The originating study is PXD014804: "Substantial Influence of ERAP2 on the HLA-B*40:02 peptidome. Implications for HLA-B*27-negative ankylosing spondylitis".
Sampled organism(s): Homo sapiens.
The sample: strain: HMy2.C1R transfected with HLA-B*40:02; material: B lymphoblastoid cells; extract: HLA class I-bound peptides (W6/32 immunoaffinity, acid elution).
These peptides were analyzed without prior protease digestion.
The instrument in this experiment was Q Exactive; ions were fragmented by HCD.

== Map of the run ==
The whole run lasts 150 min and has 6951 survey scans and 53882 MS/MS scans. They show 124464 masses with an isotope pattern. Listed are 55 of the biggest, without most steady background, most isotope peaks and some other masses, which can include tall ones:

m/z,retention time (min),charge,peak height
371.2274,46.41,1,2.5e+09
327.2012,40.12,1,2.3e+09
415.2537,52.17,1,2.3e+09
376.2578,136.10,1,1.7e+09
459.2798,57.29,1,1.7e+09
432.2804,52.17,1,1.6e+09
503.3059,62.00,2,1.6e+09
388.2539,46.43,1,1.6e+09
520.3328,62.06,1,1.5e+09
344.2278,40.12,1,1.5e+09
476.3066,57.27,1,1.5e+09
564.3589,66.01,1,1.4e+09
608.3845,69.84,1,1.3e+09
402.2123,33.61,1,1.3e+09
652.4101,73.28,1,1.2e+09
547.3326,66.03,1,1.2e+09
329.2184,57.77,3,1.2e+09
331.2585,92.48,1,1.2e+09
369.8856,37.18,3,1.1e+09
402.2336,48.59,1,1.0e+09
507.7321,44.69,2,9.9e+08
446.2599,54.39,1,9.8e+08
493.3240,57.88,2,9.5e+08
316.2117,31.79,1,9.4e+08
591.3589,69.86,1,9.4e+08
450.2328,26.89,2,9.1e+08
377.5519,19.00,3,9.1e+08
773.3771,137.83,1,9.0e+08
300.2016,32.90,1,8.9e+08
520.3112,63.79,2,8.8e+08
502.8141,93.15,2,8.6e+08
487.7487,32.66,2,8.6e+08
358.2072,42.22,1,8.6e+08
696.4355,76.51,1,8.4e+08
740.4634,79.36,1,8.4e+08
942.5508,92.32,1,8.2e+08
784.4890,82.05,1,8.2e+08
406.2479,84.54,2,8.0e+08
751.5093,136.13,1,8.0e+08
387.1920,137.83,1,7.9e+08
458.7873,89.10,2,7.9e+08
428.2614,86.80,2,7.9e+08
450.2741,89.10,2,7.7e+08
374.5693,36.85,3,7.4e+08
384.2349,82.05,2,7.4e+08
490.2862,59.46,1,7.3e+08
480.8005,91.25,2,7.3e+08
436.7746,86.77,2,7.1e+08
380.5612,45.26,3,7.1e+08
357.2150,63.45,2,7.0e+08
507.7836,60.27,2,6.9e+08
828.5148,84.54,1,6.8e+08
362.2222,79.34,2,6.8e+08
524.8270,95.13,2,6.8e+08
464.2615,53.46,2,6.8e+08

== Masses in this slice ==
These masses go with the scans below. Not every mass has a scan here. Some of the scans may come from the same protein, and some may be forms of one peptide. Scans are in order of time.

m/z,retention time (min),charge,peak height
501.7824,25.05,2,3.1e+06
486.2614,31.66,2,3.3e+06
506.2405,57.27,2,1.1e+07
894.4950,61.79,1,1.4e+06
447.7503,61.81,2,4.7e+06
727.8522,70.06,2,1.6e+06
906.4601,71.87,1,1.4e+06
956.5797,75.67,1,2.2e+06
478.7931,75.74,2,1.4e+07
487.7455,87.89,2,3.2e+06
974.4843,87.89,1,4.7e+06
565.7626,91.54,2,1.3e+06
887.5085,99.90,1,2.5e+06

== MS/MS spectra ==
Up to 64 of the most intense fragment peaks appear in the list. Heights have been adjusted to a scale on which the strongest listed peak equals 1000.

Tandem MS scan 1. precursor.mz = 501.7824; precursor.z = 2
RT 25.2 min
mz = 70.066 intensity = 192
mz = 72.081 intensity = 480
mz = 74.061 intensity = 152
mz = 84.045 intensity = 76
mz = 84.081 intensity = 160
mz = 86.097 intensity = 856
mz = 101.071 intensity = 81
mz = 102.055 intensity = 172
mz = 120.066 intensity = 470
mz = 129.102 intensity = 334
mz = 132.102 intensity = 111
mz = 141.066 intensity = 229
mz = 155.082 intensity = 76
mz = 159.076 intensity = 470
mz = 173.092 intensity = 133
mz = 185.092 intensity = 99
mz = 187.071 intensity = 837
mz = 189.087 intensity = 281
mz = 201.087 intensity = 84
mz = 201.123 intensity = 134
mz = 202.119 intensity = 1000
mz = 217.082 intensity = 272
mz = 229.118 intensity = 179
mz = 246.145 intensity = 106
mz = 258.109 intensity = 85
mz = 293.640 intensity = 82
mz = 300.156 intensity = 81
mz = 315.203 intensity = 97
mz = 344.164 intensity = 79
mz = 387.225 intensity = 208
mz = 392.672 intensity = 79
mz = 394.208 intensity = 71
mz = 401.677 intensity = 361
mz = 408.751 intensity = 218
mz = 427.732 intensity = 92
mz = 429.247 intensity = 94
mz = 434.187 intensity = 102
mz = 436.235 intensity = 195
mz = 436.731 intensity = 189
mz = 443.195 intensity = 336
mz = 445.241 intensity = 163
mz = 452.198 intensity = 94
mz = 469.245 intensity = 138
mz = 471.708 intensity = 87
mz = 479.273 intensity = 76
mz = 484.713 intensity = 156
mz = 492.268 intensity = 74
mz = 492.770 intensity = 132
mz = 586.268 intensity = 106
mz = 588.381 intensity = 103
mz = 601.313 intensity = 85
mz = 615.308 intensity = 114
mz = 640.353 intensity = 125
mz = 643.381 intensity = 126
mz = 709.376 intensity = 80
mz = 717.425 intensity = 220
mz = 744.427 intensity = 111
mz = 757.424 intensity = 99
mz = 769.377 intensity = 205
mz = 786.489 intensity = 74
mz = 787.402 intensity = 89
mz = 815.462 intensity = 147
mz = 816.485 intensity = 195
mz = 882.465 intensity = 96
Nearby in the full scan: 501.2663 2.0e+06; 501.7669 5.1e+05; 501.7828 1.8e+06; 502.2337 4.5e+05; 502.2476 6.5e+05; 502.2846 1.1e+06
Ions assigned: 72.081 imm(V) | 74.061 imm(T) | 84.045 imm(E-H2O) | 84.081 imm(K-NH3) | 86.097 imm(L/I) | 102.055 imm(E) | 132.102 y1 | 159.076 a2 | 187.071 b2 | 408.751 y7++ | 436.235 b8++ | 588.381 y5 | 717.425 y6
Call: GEVETRKAL, 70% / none of these, 30%
Source protein: Nuclear envelope integral membrane protein 1 (NEMP1, O14524), if the peptide is right

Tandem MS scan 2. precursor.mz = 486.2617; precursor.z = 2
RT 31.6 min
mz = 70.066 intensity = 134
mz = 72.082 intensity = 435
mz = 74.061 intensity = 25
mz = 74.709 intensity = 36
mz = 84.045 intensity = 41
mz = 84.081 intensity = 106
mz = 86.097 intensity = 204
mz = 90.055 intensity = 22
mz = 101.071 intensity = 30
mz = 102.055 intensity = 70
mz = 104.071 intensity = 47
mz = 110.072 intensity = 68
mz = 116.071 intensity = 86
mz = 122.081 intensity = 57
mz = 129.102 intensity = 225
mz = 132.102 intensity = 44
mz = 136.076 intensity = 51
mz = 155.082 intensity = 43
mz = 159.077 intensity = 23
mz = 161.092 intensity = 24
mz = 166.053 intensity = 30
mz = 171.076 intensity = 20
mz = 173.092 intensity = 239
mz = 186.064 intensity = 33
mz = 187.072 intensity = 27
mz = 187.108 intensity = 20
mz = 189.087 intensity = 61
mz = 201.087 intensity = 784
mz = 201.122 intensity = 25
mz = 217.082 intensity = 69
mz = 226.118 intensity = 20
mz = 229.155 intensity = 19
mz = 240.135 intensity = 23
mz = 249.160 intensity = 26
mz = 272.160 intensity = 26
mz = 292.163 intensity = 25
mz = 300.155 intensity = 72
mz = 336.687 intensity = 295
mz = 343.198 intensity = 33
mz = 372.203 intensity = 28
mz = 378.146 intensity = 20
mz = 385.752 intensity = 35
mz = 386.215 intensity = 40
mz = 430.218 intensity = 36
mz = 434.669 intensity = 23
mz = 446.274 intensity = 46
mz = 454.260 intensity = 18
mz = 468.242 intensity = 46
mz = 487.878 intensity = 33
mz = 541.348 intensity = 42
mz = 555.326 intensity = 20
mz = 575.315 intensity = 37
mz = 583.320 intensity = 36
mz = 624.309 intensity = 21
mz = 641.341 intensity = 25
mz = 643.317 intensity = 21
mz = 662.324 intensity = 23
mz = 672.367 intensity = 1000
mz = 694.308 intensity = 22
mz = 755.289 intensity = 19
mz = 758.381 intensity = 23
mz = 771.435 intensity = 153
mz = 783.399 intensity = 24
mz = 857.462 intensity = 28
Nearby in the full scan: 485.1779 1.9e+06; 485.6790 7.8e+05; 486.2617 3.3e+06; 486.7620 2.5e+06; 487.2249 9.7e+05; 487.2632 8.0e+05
Ions assigned: 70.066 imm(P) | 72.082 imm(V) | 74.061 imm(T) | 84.045 imm(E-H2O) | 90.055 y1 | 102.055 imm(E) | 173.092 a2 | 201.087 b2 | 201.122 internal TV | 272.160 a3 | 300.155 b3 | 336.687 y6++ | 446.274 y4 | 575.315 y5 | 583.320 internal PERTV | 672.367 y6 | 771.435 y7 | 783.399 b7
Call: AEVPERTVA, 99%
Source protein: Protein PEAK3 (PEAK3, Q6ZS72)

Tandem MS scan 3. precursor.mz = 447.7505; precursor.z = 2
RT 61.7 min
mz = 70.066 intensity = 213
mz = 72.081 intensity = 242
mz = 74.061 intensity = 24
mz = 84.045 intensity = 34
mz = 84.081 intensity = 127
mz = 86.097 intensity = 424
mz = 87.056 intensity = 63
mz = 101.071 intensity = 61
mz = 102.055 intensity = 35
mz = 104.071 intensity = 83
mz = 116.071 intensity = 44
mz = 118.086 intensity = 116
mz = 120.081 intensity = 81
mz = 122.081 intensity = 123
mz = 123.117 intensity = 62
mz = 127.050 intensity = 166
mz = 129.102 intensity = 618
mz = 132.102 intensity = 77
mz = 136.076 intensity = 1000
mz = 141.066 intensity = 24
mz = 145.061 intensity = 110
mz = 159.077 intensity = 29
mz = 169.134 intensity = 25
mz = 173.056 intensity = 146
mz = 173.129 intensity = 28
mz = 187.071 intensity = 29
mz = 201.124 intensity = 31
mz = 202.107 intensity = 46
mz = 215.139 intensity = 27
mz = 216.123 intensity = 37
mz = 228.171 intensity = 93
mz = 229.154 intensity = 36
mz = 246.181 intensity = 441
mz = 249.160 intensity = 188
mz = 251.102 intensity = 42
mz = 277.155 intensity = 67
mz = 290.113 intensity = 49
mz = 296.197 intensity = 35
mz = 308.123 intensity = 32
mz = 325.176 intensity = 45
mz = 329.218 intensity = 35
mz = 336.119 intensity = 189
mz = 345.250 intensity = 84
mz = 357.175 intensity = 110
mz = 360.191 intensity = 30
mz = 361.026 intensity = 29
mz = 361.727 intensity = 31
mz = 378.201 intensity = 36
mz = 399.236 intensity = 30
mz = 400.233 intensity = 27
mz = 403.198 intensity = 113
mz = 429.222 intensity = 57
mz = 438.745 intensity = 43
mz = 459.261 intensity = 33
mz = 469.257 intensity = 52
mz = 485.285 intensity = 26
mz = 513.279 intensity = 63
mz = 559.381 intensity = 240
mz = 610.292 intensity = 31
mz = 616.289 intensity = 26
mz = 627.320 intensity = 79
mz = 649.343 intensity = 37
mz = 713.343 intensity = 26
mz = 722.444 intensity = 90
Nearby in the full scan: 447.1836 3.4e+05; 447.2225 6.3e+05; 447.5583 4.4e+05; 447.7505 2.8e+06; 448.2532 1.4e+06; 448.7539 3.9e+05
Ions assigned: 72.081 imm(V) | 74.061 imm(T) | 84.081 imm(K-NH3) | 86.097 imm(L/I) | 118.086 y1 | 136.076 imm(Y) | 145.061 a2 | 173.056 b2 | 173.129 internal TV-CO | 201.124 internal TV | 215.139 y4-NH3++ | 228.171 y2-H2O | 229.154 y2-NH3 | 246.181 y2 | 249.160 internal YI-CO | 277.155 internal YI | 308.123 a3 | 329.218 internal TVK | 336.119 b3 | 345.250 y3 | 360.191 internal YIT-H2O | 361.727 y6++ | 378.201 internal YIT | 438.745 p-H2O++ | 559.381 y5 | 722.444 y6
Call: GDYITVKV, 95%
Source protein: M-phase phosphoprotein 8 (MPHOSPH8, Q99549)
Probable co-eluting peptide: REINNPM(+15.99)FRF/3 at m/z 447.23, with 399.236 b3 | 469.257 y3 | 513.279 b4 | 616.289 y4 | 627.320 b5 | 713.343 y5

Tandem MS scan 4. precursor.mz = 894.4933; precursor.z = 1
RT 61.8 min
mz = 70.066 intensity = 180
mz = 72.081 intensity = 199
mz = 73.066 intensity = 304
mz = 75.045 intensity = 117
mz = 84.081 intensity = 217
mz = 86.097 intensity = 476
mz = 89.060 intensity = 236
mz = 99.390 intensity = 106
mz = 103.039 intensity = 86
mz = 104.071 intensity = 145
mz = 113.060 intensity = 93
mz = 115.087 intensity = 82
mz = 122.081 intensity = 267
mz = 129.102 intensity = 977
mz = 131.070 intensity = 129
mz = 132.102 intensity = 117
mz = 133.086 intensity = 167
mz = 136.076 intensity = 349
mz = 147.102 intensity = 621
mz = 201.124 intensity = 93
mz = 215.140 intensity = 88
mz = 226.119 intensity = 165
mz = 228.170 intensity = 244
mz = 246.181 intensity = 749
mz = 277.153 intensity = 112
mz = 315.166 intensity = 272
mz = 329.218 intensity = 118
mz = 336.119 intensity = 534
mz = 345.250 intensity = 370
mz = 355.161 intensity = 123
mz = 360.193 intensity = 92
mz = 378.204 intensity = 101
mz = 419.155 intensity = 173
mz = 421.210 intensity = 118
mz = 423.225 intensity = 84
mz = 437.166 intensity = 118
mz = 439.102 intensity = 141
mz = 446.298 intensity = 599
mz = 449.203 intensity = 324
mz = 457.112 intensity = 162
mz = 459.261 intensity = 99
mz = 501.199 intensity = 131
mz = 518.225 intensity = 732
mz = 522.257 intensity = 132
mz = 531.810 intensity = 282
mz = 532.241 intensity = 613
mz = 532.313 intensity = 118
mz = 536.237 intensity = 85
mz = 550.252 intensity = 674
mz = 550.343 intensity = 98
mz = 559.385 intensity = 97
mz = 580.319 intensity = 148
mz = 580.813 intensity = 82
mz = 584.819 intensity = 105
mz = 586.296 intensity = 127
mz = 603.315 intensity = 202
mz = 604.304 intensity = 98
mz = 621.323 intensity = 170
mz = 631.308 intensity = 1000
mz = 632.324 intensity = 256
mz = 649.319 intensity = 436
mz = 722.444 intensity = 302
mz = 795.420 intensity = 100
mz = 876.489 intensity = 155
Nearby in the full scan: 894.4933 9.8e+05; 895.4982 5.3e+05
The same neutral mass as scan 3, in a different charge state and at about the same time. Recurring here: that scan's b3, y2, y3, y5 and y6.
Ions assigned: 72.081 imm(V) | 84.081 imm(K-NH3) | 86.097 imm(L/I) | 136.076 imm(Y) | 201.124 internal TV | 215.140 internal IT | 228.170 y2-H2O | 246.181 y2 | 277.153 internal YI | 329.218 internal TVK | 336.119 b3 | 345.250 y3 | 360.193 internal YIT-H2O | 378.204 internal YIT | 421.210 a4 | 446.298 y4 | 449.203 b4 | 522.257 a5 | 532.241 b5-H2O | 550.252 b5 | 559.385 y5 | 621.323 a6 | 631.308 b6-H2O | 649.319 b6 | 722.444 y6 | 876.489 p-H2O
Call: GDYITVKV, 99%
Source protein: M-phase phosphoprotein 8 (MPHOSPH8, Q99549)

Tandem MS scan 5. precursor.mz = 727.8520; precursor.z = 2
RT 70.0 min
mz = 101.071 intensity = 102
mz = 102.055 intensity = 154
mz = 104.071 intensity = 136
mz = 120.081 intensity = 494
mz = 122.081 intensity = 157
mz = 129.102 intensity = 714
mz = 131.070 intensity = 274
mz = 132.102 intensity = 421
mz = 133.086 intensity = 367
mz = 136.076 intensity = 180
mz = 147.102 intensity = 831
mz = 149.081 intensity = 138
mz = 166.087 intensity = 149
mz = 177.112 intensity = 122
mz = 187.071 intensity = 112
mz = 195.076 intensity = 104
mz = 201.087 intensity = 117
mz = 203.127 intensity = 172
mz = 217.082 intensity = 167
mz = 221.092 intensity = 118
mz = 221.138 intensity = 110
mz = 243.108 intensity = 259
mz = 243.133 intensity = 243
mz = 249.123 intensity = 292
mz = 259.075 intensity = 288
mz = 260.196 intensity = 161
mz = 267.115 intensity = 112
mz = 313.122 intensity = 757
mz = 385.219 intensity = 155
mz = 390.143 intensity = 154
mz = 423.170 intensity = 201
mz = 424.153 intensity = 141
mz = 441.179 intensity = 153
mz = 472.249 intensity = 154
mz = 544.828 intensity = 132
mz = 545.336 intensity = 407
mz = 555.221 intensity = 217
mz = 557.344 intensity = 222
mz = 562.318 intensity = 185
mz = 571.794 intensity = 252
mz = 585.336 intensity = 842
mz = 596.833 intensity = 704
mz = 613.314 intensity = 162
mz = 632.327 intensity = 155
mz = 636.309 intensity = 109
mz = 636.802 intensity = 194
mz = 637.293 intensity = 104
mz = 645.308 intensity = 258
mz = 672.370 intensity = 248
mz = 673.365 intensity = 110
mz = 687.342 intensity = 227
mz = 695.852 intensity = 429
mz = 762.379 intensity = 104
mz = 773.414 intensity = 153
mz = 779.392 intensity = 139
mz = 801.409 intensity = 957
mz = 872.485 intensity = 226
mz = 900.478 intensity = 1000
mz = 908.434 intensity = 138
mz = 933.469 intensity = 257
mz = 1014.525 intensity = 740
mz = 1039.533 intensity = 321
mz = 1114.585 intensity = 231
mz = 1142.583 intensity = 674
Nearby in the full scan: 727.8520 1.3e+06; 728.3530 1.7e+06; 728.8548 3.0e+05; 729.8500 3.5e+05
Ions assigned: 101.071 imm(Q) | 102.055 imm(E) | 120.081 imm(F) | 166.087 y1 | 217.082 internal SE | 243.108 internal NQ | 249.123 y2-CH4SO | 313.122 y2 | 385.219 b3 | 390.143 internal NQM(+15.99) | 423.170 y3-H2O | 424.153 y3-NH3 | 441.179 y3 | 472.249 b4 | 555.221 y4 | 557.344 a5 | 571.794 b10++ | 585.336 b5 | 636.309 b11-H2O++ | 636.802 b11-NH3++ | 645.308 b11++ | 672.370 b6 | 695.852 p-CH4SO++ | 773.414 a7 | 801.409 b7 | 872.485 a8 | 900.478 b8 | 1014.525 b9 | 1114.585 a10 | 1142.583 b10
Call: RDISISEVNQM(+15.99)F, 99%
Source protein: Phosphatidylinositol N-acetylglucosaminyltransferase subunit P (PIGP, P57054)

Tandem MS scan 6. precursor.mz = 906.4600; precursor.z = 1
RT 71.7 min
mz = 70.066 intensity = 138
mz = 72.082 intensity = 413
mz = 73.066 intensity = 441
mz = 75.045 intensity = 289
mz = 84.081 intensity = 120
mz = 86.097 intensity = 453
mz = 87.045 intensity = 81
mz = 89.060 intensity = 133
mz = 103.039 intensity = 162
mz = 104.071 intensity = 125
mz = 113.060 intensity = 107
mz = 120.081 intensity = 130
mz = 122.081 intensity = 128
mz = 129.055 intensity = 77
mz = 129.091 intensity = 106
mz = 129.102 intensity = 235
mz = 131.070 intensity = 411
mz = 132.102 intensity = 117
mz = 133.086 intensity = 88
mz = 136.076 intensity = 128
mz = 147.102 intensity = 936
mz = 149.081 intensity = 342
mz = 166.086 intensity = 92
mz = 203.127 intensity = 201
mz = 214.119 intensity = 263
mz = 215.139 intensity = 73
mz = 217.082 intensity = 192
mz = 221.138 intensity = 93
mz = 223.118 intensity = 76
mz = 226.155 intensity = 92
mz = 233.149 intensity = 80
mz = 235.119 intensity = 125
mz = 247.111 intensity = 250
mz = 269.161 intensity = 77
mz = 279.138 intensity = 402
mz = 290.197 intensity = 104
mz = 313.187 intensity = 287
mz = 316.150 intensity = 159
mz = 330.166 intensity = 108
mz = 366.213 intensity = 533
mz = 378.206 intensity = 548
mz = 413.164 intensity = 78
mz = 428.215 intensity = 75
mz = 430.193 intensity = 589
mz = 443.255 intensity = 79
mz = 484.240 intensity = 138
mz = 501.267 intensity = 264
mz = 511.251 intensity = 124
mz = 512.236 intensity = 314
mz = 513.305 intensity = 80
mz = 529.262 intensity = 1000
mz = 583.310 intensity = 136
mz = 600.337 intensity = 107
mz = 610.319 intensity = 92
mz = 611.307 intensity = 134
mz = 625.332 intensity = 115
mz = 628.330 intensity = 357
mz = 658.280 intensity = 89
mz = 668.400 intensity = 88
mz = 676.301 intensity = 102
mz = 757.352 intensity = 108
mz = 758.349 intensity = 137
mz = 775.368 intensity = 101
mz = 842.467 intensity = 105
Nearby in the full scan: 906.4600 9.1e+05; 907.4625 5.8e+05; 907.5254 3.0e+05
Ions assigned: 72.082 imm(V) | 86.097 imm(L/I) | 132.102 y1 | 215.139 y2-CH4SO | 217.082 b2 | 279.138 y2 | 313.187 internal VNV | 316.150 b3 | 378.206 y3 | 413.164 b4-NH3 | 428.215 internal DVNV | 430.193 b4 | 501.267 a5 | 511.251 b5-H2O | 512.236 b5-NH3 | 529.262 b5 | 600.337 a6 | 610.319 b6-H2O | 611.307 b6-NH3 | 628.330 b6 | 757.352 b7-H2O | 775.368 b7 | 842.467 p-CH4SO
Call: TDVNVVM(+15.99)L, 99%
Source protein: Nuclear envelope integral membrane protein 1 (NEMP1, O14524)

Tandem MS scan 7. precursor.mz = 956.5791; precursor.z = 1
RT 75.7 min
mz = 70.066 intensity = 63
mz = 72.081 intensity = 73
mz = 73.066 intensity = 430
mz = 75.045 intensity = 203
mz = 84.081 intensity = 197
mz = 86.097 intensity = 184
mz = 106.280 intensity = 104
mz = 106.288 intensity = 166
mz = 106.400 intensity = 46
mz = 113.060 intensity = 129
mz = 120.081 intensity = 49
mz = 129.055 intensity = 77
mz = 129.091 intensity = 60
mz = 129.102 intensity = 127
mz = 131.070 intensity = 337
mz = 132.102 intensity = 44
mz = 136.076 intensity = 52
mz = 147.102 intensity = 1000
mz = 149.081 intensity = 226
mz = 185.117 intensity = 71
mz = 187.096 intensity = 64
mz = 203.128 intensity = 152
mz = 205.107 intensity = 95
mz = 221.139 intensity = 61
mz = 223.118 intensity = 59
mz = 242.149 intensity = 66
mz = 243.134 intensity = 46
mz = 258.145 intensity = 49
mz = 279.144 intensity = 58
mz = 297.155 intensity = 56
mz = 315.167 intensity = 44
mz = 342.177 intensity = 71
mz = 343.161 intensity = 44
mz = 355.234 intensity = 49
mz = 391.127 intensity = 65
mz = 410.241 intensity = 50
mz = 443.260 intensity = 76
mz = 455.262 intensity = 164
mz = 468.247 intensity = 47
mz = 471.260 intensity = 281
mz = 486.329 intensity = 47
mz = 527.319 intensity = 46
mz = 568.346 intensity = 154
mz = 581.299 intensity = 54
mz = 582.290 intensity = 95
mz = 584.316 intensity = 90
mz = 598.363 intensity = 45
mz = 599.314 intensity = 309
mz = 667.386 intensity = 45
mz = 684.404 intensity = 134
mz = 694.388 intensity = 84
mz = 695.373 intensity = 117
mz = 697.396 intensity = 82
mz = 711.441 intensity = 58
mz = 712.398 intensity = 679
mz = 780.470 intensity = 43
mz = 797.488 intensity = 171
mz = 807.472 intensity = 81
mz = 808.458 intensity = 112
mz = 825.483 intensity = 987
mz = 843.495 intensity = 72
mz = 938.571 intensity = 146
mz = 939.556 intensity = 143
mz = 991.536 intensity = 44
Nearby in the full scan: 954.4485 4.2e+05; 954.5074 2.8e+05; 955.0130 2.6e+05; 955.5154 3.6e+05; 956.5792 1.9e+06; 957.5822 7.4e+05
Ions assigned: 72.081 imm(V) | 84.081 imm(K-NH3) | 86.097 imm(L/I) | 132.102 y1 | 258.145 b2 | 315.167 b3 | 342.177 internal GGVQ | 343.161 internal EGGV | 355.234 internal QLL | 443.260 a5 | 471.260 b5 | 486.329 y4 | 581.299 b6-H2O | 582.290 b6-NH3 | 599.314 b6 | 684.404 a7 | 694.388 b7-H2O | 695.373 b7-NH3 | 712.398 b7 | 797.488 a8 | 807.472 b8-H2O | 808.458 b8-NH3 | 825.483 b8 | 938.571 p-H2O | 939.556 p-NH3
Call: KEGGVQLLL, 99%
Source protein: Septin-7 (SEPTIN7, Q16181)

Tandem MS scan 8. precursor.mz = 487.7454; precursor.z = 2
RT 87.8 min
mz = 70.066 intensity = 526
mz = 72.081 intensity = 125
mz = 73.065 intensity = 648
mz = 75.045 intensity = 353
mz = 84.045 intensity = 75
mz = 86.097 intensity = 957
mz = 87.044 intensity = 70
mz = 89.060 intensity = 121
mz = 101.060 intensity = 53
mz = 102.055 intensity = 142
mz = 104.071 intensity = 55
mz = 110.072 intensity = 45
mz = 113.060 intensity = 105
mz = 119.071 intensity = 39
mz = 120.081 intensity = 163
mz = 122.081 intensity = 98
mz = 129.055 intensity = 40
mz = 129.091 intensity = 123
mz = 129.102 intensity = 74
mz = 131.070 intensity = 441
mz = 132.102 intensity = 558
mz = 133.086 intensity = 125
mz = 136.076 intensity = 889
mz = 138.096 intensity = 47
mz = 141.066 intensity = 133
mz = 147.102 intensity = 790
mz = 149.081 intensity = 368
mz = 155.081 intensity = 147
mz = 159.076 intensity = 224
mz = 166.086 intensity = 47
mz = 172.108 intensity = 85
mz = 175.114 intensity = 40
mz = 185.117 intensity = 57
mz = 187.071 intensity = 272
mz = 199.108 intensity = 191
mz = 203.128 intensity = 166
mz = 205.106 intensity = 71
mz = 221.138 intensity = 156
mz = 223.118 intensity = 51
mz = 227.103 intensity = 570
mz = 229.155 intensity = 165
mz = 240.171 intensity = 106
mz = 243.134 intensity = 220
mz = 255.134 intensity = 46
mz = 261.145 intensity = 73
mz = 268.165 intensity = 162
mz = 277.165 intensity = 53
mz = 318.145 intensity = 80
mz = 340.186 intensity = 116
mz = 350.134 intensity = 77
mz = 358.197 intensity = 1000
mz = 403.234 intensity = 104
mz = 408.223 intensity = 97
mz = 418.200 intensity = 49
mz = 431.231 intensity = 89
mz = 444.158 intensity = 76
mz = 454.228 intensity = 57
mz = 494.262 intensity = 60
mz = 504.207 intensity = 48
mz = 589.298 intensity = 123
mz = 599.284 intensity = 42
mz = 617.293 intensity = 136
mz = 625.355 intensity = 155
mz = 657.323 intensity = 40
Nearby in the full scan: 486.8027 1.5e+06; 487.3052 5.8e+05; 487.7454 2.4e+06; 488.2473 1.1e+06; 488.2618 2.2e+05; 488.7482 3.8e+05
Ions assigned: 70.066 imm(P) | 84.045 imm(E-H2O) | 86.097 imm(L/I) | 102.055 imm(E) | 132.102 y1 | 136.076 imm(Y) | 155.081 internal PG | 159.076 a2 | 187.071 b2 | 199.108 internal PE-CO | 227.103 internal PE | 243.134 y2-H2O | 261.145 y2 | 268.165 internal PGI | 318.145 internal YPG | 340.186 y3-H2O | 350.134 b3 | 358.197 y3 | 431.231 internal YPGI | 494.262 internal PGIPE | 504.207 b5 | 589.298 a6 | 599.284 b6-H2O | 617.293 b6 | 625.355 y6
Call: GEYPGIPEL, 99%
Source protein: Tesmin (TESMIN, Q9Y4I5)

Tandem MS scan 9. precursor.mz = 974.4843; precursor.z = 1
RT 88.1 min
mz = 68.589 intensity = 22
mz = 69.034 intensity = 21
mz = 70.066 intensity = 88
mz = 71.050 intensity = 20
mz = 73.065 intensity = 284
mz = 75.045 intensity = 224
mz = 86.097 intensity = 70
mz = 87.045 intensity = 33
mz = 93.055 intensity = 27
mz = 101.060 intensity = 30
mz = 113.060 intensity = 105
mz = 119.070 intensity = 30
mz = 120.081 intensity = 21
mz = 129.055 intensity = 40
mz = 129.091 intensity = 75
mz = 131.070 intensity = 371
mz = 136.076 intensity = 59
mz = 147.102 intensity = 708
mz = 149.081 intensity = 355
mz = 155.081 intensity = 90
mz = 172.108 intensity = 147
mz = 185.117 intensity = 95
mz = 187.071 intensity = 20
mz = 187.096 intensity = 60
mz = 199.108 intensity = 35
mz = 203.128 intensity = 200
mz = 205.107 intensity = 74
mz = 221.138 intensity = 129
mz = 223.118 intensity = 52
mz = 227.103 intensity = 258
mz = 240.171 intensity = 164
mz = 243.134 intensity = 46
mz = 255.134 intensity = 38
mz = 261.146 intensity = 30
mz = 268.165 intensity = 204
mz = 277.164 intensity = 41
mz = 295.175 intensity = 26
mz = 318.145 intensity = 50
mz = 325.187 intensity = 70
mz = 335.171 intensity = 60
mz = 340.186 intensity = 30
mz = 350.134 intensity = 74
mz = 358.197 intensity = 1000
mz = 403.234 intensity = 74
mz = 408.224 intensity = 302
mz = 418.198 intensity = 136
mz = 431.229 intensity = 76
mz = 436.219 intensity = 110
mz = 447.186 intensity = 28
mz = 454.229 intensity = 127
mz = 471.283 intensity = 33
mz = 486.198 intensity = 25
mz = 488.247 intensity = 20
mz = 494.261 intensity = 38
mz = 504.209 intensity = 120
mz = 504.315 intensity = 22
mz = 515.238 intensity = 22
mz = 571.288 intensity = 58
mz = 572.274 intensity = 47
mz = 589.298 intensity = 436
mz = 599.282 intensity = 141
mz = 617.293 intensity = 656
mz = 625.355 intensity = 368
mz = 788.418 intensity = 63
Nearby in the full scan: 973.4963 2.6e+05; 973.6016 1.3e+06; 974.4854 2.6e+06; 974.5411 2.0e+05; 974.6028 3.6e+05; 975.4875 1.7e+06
Same neutral mass as scan 8, at another charge and at about the same time. Recurring here: that scan's b2, b3, b5, b6, y2, y3 and y6.
Ions assigned: 70.066 imm(P) | 86.097 imm(L/I) | 136.076 imm(Y) | 187.071 b2 | 243.134 y2-H2O | 261.146 y2 | 268.165 internal PGI | 318.145 internal YPG | 340.186 y3-H2O | 350.134 b3 | 358.197 y3 | 431.229 internal YPGI | 447.186 b4 | 471.283 y4 | 486.198 b5-H2O | 494.261 internal PGIPE | 504.209 b5 | 589.298 a6 | 599.282 b6-H2O | 617.293 b6 | 625.355 y6 | 788.418 y7
Call: GEYPGIPEL, 99%
Source protein: Tesmin (TESMIN, Q9Y4I5)

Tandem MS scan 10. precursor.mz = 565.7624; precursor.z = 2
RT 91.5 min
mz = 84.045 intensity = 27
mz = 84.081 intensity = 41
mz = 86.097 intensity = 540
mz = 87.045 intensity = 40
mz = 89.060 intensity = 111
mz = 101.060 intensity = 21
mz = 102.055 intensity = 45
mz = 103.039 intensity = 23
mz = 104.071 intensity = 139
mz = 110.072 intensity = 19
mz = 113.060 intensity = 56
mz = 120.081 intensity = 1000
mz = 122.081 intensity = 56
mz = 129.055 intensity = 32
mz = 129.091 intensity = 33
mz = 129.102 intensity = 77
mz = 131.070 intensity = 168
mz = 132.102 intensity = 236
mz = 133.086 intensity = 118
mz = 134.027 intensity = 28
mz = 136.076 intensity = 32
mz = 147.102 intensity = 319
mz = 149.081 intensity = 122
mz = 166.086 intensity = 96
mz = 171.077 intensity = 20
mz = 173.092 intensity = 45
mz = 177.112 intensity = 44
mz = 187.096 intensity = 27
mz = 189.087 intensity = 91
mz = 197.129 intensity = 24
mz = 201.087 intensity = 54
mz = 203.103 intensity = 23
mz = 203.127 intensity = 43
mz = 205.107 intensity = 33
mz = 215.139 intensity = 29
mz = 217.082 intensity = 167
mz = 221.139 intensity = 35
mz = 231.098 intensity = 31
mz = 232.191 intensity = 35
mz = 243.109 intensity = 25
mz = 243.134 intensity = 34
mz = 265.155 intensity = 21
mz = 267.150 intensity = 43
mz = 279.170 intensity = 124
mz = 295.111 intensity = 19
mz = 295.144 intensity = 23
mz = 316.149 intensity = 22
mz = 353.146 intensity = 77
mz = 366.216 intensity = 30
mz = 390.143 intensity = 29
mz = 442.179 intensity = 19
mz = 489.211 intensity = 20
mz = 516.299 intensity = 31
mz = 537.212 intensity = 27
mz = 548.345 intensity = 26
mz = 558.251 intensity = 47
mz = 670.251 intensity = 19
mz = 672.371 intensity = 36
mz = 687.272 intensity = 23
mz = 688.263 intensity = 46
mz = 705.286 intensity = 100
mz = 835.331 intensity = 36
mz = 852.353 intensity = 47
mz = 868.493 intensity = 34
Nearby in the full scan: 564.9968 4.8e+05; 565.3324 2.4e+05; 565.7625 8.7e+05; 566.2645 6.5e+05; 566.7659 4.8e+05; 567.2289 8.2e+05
Ions assigned: 84.045 imm(E-H2O) | 86.097 imm(L/I) | 102.055 imm(E) | 120.081 imm(F) | 132.102 y1 | 189.087 a2 | 217.082 b2 | 243.109 internal NQ | 267.150 internal FF-CO | 279.170 y2 | 295.111 internal M(+15.99)F | 295.144 internal FF | 316.149 b3 | 390.143 internal NQM(+15.99) | 442.179 internal M(+15.99)FF | 489.211 internal VNQM(+15.99) | 537.212 internal NQM(+15.99)F | 558.251 b5 | 687.272 b6-H2O | 688.263 b6-NH3 | 705.286 b6 | 835.331 b7-NH3 | 852.353 b7
Call: SEVNQM(+15.99)FFL, 99%
Source protein: Phosphatidylinositol N-acetylglucosaminyltransferase subunit P (PIGP, P57054)

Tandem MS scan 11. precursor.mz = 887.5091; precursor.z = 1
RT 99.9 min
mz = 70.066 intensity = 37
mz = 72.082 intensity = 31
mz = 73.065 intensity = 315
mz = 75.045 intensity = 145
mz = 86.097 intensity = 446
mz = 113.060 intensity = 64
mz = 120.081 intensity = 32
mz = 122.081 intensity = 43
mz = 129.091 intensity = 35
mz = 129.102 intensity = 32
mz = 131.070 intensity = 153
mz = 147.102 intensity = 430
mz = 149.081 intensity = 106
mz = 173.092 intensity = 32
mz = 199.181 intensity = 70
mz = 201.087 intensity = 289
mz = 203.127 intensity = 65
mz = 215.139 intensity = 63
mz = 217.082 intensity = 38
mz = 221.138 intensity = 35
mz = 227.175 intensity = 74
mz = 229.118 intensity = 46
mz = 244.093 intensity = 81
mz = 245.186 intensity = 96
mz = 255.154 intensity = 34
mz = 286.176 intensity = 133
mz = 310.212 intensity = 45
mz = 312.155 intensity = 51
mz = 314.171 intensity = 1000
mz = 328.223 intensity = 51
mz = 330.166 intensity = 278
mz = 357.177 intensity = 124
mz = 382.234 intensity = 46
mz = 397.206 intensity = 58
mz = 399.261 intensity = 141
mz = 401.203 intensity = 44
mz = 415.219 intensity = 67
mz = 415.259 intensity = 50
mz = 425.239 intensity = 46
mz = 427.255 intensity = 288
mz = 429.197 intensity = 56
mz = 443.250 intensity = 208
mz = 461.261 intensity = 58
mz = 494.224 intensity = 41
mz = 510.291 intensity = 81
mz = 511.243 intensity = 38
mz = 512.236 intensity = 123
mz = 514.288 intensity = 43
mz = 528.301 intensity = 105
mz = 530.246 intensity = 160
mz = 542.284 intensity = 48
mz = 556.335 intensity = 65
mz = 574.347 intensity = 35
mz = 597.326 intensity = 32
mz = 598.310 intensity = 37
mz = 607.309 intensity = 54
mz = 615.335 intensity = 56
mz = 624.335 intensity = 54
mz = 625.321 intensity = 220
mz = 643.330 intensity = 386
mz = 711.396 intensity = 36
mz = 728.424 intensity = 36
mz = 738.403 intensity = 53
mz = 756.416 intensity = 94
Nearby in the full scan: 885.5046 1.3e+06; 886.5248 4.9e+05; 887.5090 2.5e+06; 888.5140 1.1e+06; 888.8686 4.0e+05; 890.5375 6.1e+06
Ions assigned: 86.097 imm(L/I) | 173.092 a2 | 201.087 b2 | 215.139 internal IT | 217.082 internal TD | 227.175 y2-H2O | 229.118 internal DL | 245.186 y2 | 286.176 a3 | 310.212 internal IIT-H2O | 312.155 internal ITD-H2O | 314.171 b3 | 328.223 internal IIT | 330.166 internal ITD | 399.261 a4 | 427.255 b4 | 443.250 y4-H2O | 461.261 y4 | 510.291 b5-H2O | 528.301 b5 | 556.335 y5-H2O | 574.347 y5 | 615.335 a6 | 625.321 b6-H2O | 643.330 b6 | 738.403 b7-H2O | 756.416 b7
Call: AEIITDLL, 65% / AELTDLLI, 20% / LEALDTIL, 10%
Another sequence also explains some of the peaks.
Source protein: Far upstream element-binding protein 1 (FUBP1, Q96AE4), if the peptide is right

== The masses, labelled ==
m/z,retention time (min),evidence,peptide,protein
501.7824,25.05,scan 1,GEVETRKAL (uncertain),"NEMP1, if the peptide is right"
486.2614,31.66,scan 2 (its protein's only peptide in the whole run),AEVPERTVA,PEAK3 (rests on one peptide)
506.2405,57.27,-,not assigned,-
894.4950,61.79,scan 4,GDYITVKV,MPHOSPH8
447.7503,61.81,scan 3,GDYITVKV,MPHOSPH8
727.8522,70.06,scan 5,RDISISEVNQM(+15.99)F,PIGP
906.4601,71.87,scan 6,TDVNVVM(+15.99)L,NEMP1
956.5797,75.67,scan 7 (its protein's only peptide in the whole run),KEGGVQLLL,SEPTIN7 (rests on one peptide)
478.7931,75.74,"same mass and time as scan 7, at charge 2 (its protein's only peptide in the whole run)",KEGGVQLLL,SEPTIN7 (rests on one peptide)
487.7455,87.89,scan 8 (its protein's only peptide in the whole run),GEYPGIPEL,TESMIN (rests on one peptide)
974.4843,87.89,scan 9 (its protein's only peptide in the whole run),GEYPGIPEL,TESMIN (rests on one peptide)
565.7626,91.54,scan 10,SEVNQM(+15.99)FFL,PIGP
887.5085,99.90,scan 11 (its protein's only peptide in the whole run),AEIITDLL (uncertain),"FUBP1, if the peptide is right (rests on one peptide)"

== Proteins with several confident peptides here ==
- Scans 5 and 10: 2 peptides of Phosphatidylinositol N-acetylglucosaminyltransferase subunit P (PIGP, P57054). These scans cover residues 136-149 of its 158 residues.